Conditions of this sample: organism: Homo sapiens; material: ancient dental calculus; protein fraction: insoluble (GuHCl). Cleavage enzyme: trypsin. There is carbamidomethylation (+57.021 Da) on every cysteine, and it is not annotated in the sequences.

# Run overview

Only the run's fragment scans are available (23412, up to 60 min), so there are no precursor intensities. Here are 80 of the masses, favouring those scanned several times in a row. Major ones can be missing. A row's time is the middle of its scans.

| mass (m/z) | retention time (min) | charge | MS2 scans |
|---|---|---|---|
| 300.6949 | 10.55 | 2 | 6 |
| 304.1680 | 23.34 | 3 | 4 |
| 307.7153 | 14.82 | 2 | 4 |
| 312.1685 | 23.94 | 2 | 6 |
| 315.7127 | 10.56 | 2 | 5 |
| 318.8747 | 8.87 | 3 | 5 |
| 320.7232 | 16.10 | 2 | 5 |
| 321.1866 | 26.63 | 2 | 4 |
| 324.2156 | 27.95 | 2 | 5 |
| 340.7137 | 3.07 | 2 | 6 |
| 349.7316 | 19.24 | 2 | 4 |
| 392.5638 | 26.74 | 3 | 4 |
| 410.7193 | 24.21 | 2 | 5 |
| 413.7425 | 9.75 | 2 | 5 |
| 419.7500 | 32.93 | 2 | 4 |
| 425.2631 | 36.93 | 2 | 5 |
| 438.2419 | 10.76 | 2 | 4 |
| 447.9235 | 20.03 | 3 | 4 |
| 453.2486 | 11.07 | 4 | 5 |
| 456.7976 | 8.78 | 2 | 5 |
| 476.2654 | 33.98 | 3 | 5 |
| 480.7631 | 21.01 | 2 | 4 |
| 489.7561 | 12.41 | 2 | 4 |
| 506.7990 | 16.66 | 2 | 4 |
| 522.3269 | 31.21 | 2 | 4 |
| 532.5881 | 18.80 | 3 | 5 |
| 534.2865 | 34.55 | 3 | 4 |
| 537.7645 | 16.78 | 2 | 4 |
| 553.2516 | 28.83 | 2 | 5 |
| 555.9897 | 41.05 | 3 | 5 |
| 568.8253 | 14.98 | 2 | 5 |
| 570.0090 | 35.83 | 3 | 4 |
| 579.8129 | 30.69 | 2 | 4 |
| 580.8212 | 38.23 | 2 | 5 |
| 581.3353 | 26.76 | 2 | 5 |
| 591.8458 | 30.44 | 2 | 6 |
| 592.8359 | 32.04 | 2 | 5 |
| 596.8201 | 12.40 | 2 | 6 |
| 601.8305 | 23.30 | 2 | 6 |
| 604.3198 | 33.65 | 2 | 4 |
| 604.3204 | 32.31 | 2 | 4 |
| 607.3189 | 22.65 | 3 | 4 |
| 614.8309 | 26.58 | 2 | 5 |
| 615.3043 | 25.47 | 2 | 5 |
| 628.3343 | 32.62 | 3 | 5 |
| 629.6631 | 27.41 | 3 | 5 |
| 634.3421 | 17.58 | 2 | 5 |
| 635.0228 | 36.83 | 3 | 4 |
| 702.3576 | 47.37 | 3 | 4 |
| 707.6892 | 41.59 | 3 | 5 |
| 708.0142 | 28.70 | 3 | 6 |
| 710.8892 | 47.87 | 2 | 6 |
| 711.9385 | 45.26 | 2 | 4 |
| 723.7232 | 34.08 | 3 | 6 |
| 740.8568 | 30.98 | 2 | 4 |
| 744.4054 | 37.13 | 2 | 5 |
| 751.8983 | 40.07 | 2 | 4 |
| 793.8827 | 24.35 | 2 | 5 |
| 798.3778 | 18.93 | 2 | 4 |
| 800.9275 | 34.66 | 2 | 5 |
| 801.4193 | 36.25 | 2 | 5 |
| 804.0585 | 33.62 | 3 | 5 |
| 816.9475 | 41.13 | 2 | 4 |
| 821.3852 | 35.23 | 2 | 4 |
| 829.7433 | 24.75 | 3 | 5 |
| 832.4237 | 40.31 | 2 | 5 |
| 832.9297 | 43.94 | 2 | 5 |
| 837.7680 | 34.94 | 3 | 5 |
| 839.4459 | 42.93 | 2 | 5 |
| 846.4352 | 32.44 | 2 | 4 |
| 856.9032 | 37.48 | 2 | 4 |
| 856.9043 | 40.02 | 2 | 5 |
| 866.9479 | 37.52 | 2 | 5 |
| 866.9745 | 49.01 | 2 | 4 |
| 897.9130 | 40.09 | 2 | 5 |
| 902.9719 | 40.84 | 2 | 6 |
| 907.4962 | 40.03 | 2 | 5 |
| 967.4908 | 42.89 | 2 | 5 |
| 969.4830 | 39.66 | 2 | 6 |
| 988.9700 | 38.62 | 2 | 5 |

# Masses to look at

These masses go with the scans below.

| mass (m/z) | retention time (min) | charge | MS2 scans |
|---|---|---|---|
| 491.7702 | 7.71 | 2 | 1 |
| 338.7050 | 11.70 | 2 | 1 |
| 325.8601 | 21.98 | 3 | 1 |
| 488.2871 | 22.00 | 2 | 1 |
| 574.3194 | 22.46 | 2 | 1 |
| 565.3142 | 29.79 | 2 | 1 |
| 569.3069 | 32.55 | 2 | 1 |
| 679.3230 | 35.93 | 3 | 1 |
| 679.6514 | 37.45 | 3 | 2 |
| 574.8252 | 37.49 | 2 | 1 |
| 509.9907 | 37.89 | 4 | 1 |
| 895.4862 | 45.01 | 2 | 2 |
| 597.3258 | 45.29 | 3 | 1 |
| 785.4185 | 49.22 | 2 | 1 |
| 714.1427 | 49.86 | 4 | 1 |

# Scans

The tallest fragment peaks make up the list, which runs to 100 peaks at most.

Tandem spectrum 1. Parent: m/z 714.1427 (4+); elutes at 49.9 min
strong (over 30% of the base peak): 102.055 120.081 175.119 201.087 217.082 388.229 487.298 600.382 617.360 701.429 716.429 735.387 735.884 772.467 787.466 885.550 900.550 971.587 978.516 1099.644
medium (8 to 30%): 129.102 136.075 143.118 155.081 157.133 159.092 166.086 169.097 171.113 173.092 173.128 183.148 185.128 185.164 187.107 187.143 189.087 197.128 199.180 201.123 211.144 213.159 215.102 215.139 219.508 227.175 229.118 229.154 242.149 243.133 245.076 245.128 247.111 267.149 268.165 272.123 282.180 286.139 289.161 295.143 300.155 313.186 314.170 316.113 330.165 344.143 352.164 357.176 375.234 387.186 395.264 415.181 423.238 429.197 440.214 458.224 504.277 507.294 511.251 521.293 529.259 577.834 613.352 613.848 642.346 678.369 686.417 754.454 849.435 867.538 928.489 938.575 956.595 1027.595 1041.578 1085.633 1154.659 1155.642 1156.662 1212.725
Possible peptides:
- VM(ox)QSGKPLAIIAEDVEAEALATLVVNR (confidence 0.99)
Peak annotations: 175.119: y1, 289.161: y2, 388.229: y3, 487.298: y4, 600.382: y5, 701.429: y6, 772.467: y7, 885.550: y8, 956.595: y9, 1085.633: y10, 1156.662: y11, 247.111: b2, 928.489: b9, 1041.578: b10, 521.293: b10(2+), 1154.659: b11, 577.834: b11(2+), 613.352: b12(2+), 735.387: b14(2+), 849.435: b16(2+), 754.454: y7-H2O, 867.538: y8-H2O, 938.575: y9-H2O, 272.123: AEA internal, 282.180: PLA internal, 300.155: VEA internal, 313.186: VVN internal, 314.170: IAE internal, 316.113: AED internal, 344.143: EDV internal, 395.264: PLAI internal, 415.181: AEDV internal, 429.197: IAED internal, 102.055: imm(E), 613.848: b12(2+) M+1, 735.884: b14(2+) M+1

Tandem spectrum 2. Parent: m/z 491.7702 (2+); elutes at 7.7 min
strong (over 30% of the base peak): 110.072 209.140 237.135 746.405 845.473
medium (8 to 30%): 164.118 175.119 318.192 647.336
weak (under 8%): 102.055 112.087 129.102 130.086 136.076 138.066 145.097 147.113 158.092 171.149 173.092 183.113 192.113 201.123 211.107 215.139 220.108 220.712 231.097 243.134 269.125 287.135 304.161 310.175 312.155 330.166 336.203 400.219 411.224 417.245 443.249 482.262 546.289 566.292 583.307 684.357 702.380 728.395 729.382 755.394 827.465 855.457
Possible peptides: no peptide assigned

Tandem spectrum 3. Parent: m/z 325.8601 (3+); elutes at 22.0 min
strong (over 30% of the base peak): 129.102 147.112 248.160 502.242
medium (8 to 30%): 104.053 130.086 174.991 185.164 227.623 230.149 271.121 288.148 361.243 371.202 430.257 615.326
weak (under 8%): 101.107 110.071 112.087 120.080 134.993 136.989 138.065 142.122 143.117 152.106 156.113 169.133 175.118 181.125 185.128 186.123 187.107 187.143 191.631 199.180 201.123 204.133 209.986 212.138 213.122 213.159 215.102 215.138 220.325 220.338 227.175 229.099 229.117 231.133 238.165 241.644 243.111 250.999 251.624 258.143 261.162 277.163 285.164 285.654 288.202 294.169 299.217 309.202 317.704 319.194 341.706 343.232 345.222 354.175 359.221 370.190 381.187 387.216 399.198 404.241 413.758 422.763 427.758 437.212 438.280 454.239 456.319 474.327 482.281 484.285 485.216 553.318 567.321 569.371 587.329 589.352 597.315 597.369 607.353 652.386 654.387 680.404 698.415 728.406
Possible peptides:
- MRVDLLTK (confidence 0.99)
Peak annotations: 147.112: y1, 248.160: y2, 361.243: y3, 181.125: y3(2+), 474.327: y4, 589.352: y5, 422.763: y7(2+), 288.148: b2, 387.216: b3, 502.242: b4, 251.624: b4(2+), 615.326: b5, 728.406: b6, 129.102: y1-H2O, 130.086: y1-NH3, 230.149: y2-H2O, 231.133: y2-NH3, 343.232: y3-H2O, 456.319: y4-H2O, 413.758: y7-H2O(2+), 271.121: b2-NH3, 370.190: b3-NH3, 485.216: b4-NH3, 243.111: b4-NH3(2+), 597.315: b5-H2O, 359.221: a3, 587.329: a5, 187.107: VD-CO internal, 187.143: LT-CO internal, 199.180: LL-CO internal, 201.123: DL-CO internal, 215.102: VD internal, 215.138: LT internal, 227.175: LL internal, 229.117: DL internal, 371.202: RVD internal, 484.285: RVDL internal, 101.107: imm(K), 104.053: imm(M), 112.087: imm(R-NH3)

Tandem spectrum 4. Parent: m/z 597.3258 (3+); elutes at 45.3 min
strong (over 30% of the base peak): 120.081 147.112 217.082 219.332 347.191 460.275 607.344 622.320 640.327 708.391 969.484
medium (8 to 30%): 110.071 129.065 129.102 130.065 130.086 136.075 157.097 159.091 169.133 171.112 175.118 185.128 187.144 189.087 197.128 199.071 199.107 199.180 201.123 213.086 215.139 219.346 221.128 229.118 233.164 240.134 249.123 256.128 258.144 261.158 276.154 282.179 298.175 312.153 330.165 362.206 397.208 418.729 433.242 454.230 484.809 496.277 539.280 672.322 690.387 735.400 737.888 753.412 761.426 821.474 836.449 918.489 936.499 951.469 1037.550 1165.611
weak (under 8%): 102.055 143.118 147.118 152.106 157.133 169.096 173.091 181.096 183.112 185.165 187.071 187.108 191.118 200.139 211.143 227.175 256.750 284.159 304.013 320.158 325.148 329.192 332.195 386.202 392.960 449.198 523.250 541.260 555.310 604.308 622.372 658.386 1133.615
Possible peptides:
- VPTPTGSLTDLTFIAEK (confidence 0.95)
Peak annotations: 147.112: y1, 276.154: y2, 347.191: y3, 460.275: y4, 607.344: y5, 708.391: y6, 821.474: y7, 936.499: y8, 1037.550: y9, 197.128: b2, 298.175: b3, 496.277: b5, 640.327: b7, 753.412: b8, 969.484: b10, 129.102: y1-H2O, 130.086: y1-NH3, 258.144: y2-H2O, 330.165: y3-NH3, 918.489: y8-H2O, 1133.615: y10-NH3, 737.888: y14-H2O(2+), 622.320: b7-H2O, 735.400: b8-H2O, 836.449: b9-H2O, 951.469: b10-H2O, 1165.611: b12-H2O, 169.133: a2, 157.133: IA-CO internal, 171.112: PT-CO internal, 181.096: PT-H2O internal, 183.112: SL-H2O internal, 185.128: IA internal, 187.144: LT-CO internal, 189.087: TD-CO internal, 199.071: TD-H2O internal, 199.107: PT internal, 201.123: SL internal, 215.139: LT internal, 217.082: TD internal, 221.128: TF-CO internal, 229.118: DL internal, 233.164: FI-CO internal, 249.123: TF internal, 256.128: PTG internal, 261.158: FI internal, 332.195: FIA internal, 362.206: LTF internal, 397.208: PTPT internal, 433.242: TFIA internal, 454.230: PTPTG internal, 541.260: PTPTGS internal, 102.055: imm(E), 120.081: imm(F)

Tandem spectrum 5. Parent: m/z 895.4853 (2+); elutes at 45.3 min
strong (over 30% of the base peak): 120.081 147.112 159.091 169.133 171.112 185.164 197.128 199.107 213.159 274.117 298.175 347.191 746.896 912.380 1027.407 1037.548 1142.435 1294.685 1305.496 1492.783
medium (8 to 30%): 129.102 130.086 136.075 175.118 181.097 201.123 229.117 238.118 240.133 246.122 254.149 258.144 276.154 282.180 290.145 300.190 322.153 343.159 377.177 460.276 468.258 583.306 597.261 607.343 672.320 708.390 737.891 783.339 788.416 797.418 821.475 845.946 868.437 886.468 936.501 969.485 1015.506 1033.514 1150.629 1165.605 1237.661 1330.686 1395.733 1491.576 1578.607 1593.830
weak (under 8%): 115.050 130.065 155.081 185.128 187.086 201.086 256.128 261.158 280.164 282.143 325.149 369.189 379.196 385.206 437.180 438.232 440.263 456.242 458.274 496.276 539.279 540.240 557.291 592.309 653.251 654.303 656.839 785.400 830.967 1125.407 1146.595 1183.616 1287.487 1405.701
Same neutral mass as scan 4, at another charge and at about the same time. The peaks in common include scan 4's y2, y3, y4, y5, y6, y7, y8 and y9.
Possible peptides:
- VPTPTGSLTDLTFIAEK (confidence 0.99)
Peak annotations: 147.112: y1, 276.154: y2, 347.191: y3, 460.276: y4, 607.343: y5, 708.390: y6, 821.475: y7, 936.501: y8, 1037.548: y9, 1150.629: y10, 1237.661: y11, 1294.685: y12, 1395.733: y13, 1492.783: y14, 746.896: y14(2+), 1593.830: y15, 797.418: y15(2+), 845.946: y16(2+), 197.128: b2, 298.175: b3, 496.276: b5, 969.485: b10, 1183.616: b12, 1330.686: b13, 129.102: y1-H2O, 130.086: y1-NH3, 258.144: y2-H2O, 737.891: y14-H2O(2+), 788.416: y15-H2O(2+), 280.164: b3-H2O, 1165.605: b12-H2O, 169.133: a2, 886.468: p-H2O(2+), 171.112: PT-CO internal, 181.097: PT-H2O internal, 185.128: IA internal, 199.107: PT internal, 201.086: AE internal, 201.123: SL internal, 229.117: DL internal, 238.118: PTG-H2O internal, 256.128: PTG internal, 261.158: FI internal, 343.159: PTGS internal, 456.242: PTGSL internal, 557.291: PTGSLT internal, 120.081: imm(F)

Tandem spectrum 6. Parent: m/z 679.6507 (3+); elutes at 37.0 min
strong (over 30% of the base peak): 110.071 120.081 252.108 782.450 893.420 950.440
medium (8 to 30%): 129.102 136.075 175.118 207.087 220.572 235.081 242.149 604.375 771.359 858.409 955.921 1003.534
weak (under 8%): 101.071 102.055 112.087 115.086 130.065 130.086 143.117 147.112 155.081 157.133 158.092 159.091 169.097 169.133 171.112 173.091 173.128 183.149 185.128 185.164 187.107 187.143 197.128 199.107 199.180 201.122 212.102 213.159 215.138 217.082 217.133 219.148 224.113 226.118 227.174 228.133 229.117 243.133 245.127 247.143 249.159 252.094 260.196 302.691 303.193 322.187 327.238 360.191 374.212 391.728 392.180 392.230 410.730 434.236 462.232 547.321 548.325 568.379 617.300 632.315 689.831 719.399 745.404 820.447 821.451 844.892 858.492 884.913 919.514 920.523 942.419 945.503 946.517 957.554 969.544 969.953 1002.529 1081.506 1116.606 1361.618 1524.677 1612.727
Possible peptides:
- HNPFYSNYRPQ(deam)FYFR (confidence 0.95)
Peak annotations: 175.118: y1, 322.187: y2, 632.315: y4, 858.409: y6, 689.831: y10(2+), 771.359: y11(2+), 844.892: y12(2+), 893.420: y13(2+), 950.440: y14(2+), 252.108: b2, 158.092: y1-NH3, 1361.618: y10-NH3, 1524.677: y11-NH3, 884.913: y13-NH3(2+), 235.081: b2-NH3, 224.113: a2, 212.102: NP internal, 217.133: PF-CO internal, 245.127: PF internal, 110.071: imm(H), 112.087: imm(R-NH3), 120.081: imm(F), 136.075: imm(Y)

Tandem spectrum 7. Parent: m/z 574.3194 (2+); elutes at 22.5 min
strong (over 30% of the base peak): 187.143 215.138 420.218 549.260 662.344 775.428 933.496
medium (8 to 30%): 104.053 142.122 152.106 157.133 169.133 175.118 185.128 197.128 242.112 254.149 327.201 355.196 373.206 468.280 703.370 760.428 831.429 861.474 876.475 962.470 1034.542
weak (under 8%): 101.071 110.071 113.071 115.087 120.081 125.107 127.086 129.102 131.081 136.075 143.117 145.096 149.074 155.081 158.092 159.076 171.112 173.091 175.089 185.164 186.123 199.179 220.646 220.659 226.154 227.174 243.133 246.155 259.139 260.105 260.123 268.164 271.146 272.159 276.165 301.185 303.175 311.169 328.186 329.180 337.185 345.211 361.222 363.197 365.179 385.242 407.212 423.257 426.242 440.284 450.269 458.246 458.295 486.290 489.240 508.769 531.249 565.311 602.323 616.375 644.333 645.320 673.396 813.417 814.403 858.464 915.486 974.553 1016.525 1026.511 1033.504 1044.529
Possible peptides:
- LTGTILEGSTR (confidence 0.99)
Peak annotations: 175.118: y1, 276.165: y2, 363.197: y3, 420.218: y4, 549.260: y5, 662.344: y6, 775.428: y7, 876.475: y8, 933.496: y9, 1034.542: y10, 215.138: b2, 272.159: b3, 373.206: b4, 486.290: b5, 158.092: y1-NH3, 259.139: y2-NH3, 531.249: y5-H2O, 644.333: y6-H2O, 645.320: y6-NH3, 858.464: y8-H2O, 915.486: y9-H2O, 458.246: y9-H2O(2+), 1016.525: y10-H2O, 508.769: y10-H2O(2+), 197.128: b2-H2O, 254.149: b3-H2O, 355.196: b4-H2O, 468.280: b5-H2O, 187.143: a2, 345.211: a4, 458.295: a5, 565.311: p-H2O(2+), 131.081: TG-CO internal, 159.076: TG internal, 199.179: IL-CO internal, 227.174: IL internal, 242.112: TGT-H2O internal, 243.133: LE internal, 260.123: TGT internal, 385.242: GTIL internal

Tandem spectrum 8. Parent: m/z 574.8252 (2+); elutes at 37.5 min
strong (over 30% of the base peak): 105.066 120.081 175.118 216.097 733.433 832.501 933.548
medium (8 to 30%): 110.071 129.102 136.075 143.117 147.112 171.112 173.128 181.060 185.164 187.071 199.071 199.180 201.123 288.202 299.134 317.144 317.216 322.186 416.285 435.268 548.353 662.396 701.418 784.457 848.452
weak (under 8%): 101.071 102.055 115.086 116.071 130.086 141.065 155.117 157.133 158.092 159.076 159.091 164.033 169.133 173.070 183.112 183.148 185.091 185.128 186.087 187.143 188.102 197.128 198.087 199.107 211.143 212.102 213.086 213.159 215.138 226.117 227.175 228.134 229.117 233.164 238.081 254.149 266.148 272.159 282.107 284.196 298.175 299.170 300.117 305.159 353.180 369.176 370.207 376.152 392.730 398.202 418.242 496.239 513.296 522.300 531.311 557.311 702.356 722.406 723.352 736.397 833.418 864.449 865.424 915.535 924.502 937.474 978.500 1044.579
Possible peptides:
- SQTVANLIFR (confidence 0.99)
Peak annotations: 175.118: y1, 322.186: y2, 435.268: y3, 548.353: y4, 662.396: y5, 733.433: y6, 832.501: y7, 933.548: y8, 531.311: y9(2+), 216.097: b2, 317.144: b3, 158.092: y1-NH3, 305.159: y2-NH3, 418.242: y3-NH3, 915.535: y8-H2O, 1044.579: y9-NH3, 522.300: y9-H2O(2+), 198.087: b2-H2O, 199.071: b2-NH3, 299.134: b3-H2O, 300.117: b3-NH3, 398.202: b4-H2O, 188.102: a2, 143.117: VA-CO internal, 171.112: VA internal, 173.128: TV-CO internal, 183.112: TV-H2O internal, 186.087: AN internal, 199.180: LI-CO internal, 201.123: TV internal, 227.175: LI internal, 228.134: NL internal, 254.149: TVA-H2O internal, 272.159: TVA internal, 299.170: ANL internal, 101.071: imm(Q), 120.081: imm(F)

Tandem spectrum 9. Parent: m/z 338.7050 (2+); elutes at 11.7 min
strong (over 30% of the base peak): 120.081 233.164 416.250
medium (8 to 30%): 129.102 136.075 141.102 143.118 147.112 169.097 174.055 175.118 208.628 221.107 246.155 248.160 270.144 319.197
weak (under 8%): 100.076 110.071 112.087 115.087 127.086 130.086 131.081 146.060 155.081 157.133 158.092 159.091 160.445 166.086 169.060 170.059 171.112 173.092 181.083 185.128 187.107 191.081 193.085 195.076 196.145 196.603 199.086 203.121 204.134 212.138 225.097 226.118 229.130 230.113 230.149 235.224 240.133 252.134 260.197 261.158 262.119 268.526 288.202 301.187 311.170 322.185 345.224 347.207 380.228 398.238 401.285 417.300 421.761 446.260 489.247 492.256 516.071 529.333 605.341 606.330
Possible peptides: no peptide assigned

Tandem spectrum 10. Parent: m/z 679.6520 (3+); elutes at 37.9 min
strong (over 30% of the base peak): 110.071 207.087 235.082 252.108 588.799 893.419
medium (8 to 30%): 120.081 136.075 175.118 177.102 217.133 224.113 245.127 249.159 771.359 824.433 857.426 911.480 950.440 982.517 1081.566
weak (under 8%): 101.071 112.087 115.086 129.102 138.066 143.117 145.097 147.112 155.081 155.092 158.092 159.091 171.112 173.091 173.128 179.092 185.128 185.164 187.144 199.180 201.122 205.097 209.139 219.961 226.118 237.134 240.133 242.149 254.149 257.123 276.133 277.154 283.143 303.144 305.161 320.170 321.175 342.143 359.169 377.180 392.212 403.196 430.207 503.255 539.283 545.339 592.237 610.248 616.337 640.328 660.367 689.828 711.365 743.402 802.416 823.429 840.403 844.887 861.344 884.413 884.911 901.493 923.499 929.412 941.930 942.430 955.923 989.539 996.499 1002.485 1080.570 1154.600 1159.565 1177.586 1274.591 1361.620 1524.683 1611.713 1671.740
Same precursor as scan 6. A modification may sit on another residue here, which would move the fragments between the two sites. Recurring here: scan 6's b2, y1, y10(2+), y11(2+), y12(2+), y13(2+) and y14(2+).
Possible peptides:
- HNPFYSN(deam)YRPQFYFR (confidence 0.99)
Peak annotations: 175.118: y1, 857.426: y6, 588.799: y8(2+), 689.828: y10(2+), 771.359: y11(2+), 844.887: y12(2+), 893.419: y13(2+), 950.440: y14(2+), 252.108: b2, 861.344: b7, 158.092: y1-NH3, 305.161: y2-NH3, 840.403: y6-NH3, 996.499: y7-NH3, 1159.565: y8-NH3, 1274.591: y9-NH3, 1361.620: y10-NH3, 1524.683: y11-NH3, 1671.740: y12-NH3, 884.413: y13-H2O(2+), 884.911: y13-NH3(2+), 941.930: y14-NH3(2+), 235.082: b2-NH3, 224.113: a2, 217.133: PF-CO internal, 226.118: PQ internal, 245.127: PF internal, 276.133: QF internal, 320.170: YR internal, 359.169: NPF internal, 610.248: PFYSN(deam) internal, 101.071: imm(Q), 110.071: imm(H), 112.087: imm(R-NH3), 120.081: imm(F), 136.075: imm(Y), 942.430: y14-NH3(2+) M+1

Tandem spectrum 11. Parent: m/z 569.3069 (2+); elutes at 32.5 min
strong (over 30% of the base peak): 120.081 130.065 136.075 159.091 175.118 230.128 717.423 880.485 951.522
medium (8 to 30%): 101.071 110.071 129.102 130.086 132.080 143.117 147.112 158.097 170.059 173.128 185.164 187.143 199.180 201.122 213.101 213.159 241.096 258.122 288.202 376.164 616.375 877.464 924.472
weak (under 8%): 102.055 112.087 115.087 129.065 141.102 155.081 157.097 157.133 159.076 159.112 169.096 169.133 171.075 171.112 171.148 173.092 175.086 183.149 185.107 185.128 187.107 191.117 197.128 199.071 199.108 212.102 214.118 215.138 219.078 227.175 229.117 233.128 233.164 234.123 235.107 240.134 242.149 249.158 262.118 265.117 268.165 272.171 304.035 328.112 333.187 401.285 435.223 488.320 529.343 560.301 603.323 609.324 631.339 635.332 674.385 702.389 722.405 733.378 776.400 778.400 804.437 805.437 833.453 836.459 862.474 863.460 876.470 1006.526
Possible peptides:
- WAYTSQIIR (confidence 0.99)
Peak annotations: 175.118: y1, 288.202: y2, 401.285: y3, 529.343: y4, 616.375: y5, 717.423: y6, 880.485: y7, 951.522: y8, 258.122: b2, 862.474: y7-H2O, 863.460: y7-NH3, 230.128: a2, 560.301: p-H2O(2+), 199.180: II-CO internal, 227.175: II internal, 235.107: AY internal, 242.149: QI internal, 265.117: YT internal, 101.071: imm(Q), 112.087: imm(R-NH3), 136.075: imm(Y), 159.091: imm(W)

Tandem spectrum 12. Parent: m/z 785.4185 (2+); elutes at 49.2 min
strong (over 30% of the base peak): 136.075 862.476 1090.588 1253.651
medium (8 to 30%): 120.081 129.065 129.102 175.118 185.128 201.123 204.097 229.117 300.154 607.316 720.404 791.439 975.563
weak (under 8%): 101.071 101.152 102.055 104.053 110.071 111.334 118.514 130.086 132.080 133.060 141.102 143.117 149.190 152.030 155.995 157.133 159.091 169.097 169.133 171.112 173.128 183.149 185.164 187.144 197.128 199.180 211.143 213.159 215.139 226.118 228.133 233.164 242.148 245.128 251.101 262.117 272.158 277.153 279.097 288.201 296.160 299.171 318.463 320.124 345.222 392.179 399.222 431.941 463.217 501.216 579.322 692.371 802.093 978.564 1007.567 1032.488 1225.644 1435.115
Possible peptides:
- DLAVAHIAALDYLAGG (confidence 0.99)
Peak annotations: 133.060: y2, 204.097: y3, 229.117: b2, 300.154: b3, 399.222: b4, 607.316: b6, 720.404: b7, 791.439: b8, 862.476: b9, 975.563: b10, 1090.588: b11, 1253.651: b12, 299.171: y4-H2O, 201.123: a2, 272.158: a3, 579.322: a6, 101.071: AG-CO internal, 129.065: AG internal, 143.117: AV-CO internal, 157.133: LA-CO internal, 171.112: AV internal, 185.128: LA internal, 242.148: AVA internal, 251.101: DY-CO internal, 277.153: YL internal, 279.097: DY internal, 392.179: LDY internal, 463.217: ALDY internal, 110.071: imm(H), 136.075: imm(Y)

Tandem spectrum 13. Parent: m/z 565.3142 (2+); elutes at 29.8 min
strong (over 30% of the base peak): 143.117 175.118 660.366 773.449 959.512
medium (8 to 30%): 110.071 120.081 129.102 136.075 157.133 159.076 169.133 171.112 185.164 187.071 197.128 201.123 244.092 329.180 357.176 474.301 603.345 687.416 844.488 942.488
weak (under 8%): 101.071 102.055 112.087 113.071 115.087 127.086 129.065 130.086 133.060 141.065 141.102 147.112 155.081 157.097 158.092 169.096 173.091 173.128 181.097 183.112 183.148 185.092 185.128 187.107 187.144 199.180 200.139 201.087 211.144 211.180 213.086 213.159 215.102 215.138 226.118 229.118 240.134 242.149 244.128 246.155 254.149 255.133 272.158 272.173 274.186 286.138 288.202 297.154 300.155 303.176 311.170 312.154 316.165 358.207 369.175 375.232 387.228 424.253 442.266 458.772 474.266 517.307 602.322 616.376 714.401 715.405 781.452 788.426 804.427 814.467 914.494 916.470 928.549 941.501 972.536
Possible peptides:
- GIDALGEVTVR (confidence 0.70)
- GIDAIGEVTVR (confidence 0.30)
Peak annotations, assuming the first: 175.118: y1, 274.186: y2, 375.232: y3, 474.301: y4, 603.345: y5, 660.366: y6, 773.449: y7, 387.228: y7(2+), 844.488: y8, 959.512: y9, 171.112: b2, 286.138: b3, 357.176: b4, 158.092: y1-NH3, 358.207: y3-NH3, 941.501: y9-H2O, 942.488: y9-NH3, 143.117: a2, 329.180: a4, 157.133: AL-CO internal, 159.076: DA-CO internal, 173.128: VT-CO internal, 183.112: VT-H2O internal, 185.128: AL internal, 187.071: DA internal, 201.123: VT internal, 229.118: ID internal, 242.149: ALG internal, 300.155: IDA internal, 102.055: imm(E), 112.087: imm(R-NH3)

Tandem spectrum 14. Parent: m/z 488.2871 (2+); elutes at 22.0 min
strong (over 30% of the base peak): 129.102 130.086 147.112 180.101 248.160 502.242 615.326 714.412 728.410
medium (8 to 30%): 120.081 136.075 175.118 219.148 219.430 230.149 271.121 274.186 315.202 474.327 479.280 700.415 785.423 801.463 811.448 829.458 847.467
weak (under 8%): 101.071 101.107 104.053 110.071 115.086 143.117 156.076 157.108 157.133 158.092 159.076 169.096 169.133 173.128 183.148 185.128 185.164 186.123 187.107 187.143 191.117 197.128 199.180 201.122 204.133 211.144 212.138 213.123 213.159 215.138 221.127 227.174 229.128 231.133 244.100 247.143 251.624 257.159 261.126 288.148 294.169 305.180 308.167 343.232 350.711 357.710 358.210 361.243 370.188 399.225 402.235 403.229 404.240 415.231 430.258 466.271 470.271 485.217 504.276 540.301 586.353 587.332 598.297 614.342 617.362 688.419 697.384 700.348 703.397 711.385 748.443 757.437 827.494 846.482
The same neutral mass as scan 3, at another charge and at about the same time. Recurring here: that scan's b4, b4(2+), b5, b6, y1, y2, y3 and y4.
Possible peptides:
- MRVDLLTK (confidence 0.98)
Peak annotations: 147.112: y1, 248.160: y2, 361.243: y3, 474.327: y4, 688.419: y6, 288.148: b2, 502.242: b4, 251.624: b4(2+), 615.326: b5, 308.167: b5(2+), 728.410: b6, 829.458: b7, 415.231: b7(2+), 129.102: y1-H2O, 130.086: y1-NH3, 230.149: y2-H2O, 231.133: y2-NH3, 343.232: y3-H2O, 827.494: y7-NH3, 271.121: b2-NH3, 370.188: b3-NH3, 485.217: b4-NH3, 598.297: b5-NH3, 711.385: b6-NH3, 811.448: b7-H2O, 587.332: a5, 700.415: a6, 801.463: a7, 479.280: p-H2O(2+), 187.143: LT-CO internal, 197.128: LT-H2O internal, 199.180: LL-CO internal, 215.138: LT internal, 227.174: LL internal, 101.107: imm(K), 104.053: imm(M)

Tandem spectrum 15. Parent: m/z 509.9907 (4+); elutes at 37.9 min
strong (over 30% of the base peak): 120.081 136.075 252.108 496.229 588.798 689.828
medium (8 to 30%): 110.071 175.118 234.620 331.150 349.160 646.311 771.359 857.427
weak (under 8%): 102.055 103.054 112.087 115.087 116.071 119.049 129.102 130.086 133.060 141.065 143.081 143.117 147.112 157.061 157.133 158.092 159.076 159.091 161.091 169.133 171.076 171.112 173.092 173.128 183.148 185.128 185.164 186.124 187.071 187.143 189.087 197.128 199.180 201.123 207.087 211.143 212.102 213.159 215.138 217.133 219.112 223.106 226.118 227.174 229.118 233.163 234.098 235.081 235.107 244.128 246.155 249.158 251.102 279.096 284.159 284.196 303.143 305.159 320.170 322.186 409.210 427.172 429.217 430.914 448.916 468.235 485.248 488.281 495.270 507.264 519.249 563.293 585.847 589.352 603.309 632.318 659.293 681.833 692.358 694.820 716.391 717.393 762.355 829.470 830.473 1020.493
Same neutral mass as scan 10, at another charge and at about the same time. Shared peaks include scan 10's b2, y1, y6, y8(2+), y10(2+) and y11(2+).
Possible peptides:
- HNPFYSN(deam)YRPQFYFR (confidence 0.99)
Peak annotations: 175.118: y1, 322.186: y2, 485.248: y3, 632.318: y4, 857.427: y6, 429.217: y6(2+), 507.264: y7(2+), 588.798: y8(2+), 646.311: y9(2+), 689.828: y10(2+), 771.359: y11(2+), 252.108: b2, 349.160: b3, 496.229: b4, 659.293: b5, 158.092: y1-NH3, 305.159: y2-NH3, 762.355: y11-H2O(2+), 234.098: b2-H2O, 235.081: b2-NH3, 331.150: b3-H2O, 468.235: a4, 212.102: NP internal, 223.106: YS-CO internal, 226.118: PQ internal, 251.102: YS internal, 279.096: N(deam)Y internal, 320.170: YR internal, 110.071: imm(H), 112.087: imm(R-NH3), 120.081: imm(F), 136.075: imm(Y)

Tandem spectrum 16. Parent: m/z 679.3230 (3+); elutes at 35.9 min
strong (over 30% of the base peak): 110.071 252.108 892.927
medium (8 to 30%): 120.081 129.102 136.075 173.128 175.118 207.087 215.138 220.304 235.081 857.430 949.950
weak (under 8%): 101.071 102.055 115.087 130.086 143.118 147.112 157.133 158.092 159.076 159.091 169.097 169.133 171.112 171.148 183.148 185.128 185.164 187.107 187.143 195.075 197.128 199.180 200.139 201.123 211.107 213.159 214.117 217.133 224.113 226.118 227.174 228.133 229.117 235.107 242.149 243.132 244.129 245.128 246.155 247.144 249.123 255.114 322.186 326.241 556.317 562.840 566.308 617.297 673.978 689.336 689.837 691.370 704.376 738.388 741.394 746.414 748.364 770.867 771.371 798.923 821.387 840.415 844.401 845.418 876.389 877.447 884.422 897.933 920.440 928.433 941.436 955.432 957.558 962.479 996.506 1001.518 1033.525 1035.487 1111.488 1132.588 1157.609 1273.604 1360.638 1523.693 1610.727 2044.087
Relative to scan 6, this peptide measures about 0.98 Da lighter. Recurring here: that scan's b2, y1 and y2. Moved by the same mass, divided by the ion's charge: scan 6's y6 to 857.430, y10(2+) to 689.336, y11(2+) to 770.867, y12(2+) to 844.401, y13(2+) to 892.927.
Possible peptides:
- HNPFYSNYRPQFYFR (confidence 0.99)
Peak annotations: 175.118: y1, 322.186: y2, 857.430: y6, 689.336: y10(2+), 770.867: y11(2+), 844.401: y12(2+), 892.927: y13(2+), 949.950: y14(2+), 252.108: b2, 158.092: y1-NH3, 996.506: y7-NH3, 1273.604: y9-NH3, 1360.638: y10-NH3, 1523.693: y11-NH3, 884.422: y13-NH3(2+), 941.436: y14-NH3(2+), 235.081: b2-NH3, 224.113: a2, 217.133: PF-CO internal, 226.118: PQ internal, 245.128: PF internal, 101.071: imm(Q), 110.071: imm(H), 120.081: imm(F), 136.075: imm(Y), 689.837: y10(2+) M+1, 771.371: y11(2+) M+1

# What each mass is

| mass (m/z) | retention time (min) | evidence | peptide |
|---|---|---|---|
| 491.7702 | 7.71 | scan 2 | unknown |
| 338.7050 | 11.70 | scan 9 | unknown |
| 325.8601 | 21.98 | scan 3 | MRVDLLTK |
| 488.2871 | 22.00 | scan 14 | MRVDLLTK |
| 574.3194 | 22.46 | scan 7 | LTGTILEGSTR |
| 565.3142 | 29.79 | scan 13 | GIDALGEVTVR (I or L uncertain) |
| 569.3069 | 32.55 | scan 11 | WAYTSQIIR |
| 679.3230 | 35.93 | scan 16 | HNPFYSNYRPQFYFR |
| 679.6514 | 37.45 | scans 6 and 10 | HNPFYSN(deam)YRPQFYFR |
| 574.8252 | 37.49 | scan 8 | SQTVANLIFR |
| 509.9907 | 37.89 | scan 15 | HNPFYSN(deam)YRPQFYFR |
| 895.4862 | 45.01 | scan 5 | VPTPTGSLTDLTFIAEK |
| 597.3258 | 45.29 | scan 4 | VPTPTGSLTDLTFIAEK |
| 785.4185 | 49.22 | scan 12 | DLAVAHIAALDYLAGG |
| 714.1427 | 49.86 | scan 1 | VM(ox)QSGKPLAIIAEDVEAEALATLVVNR |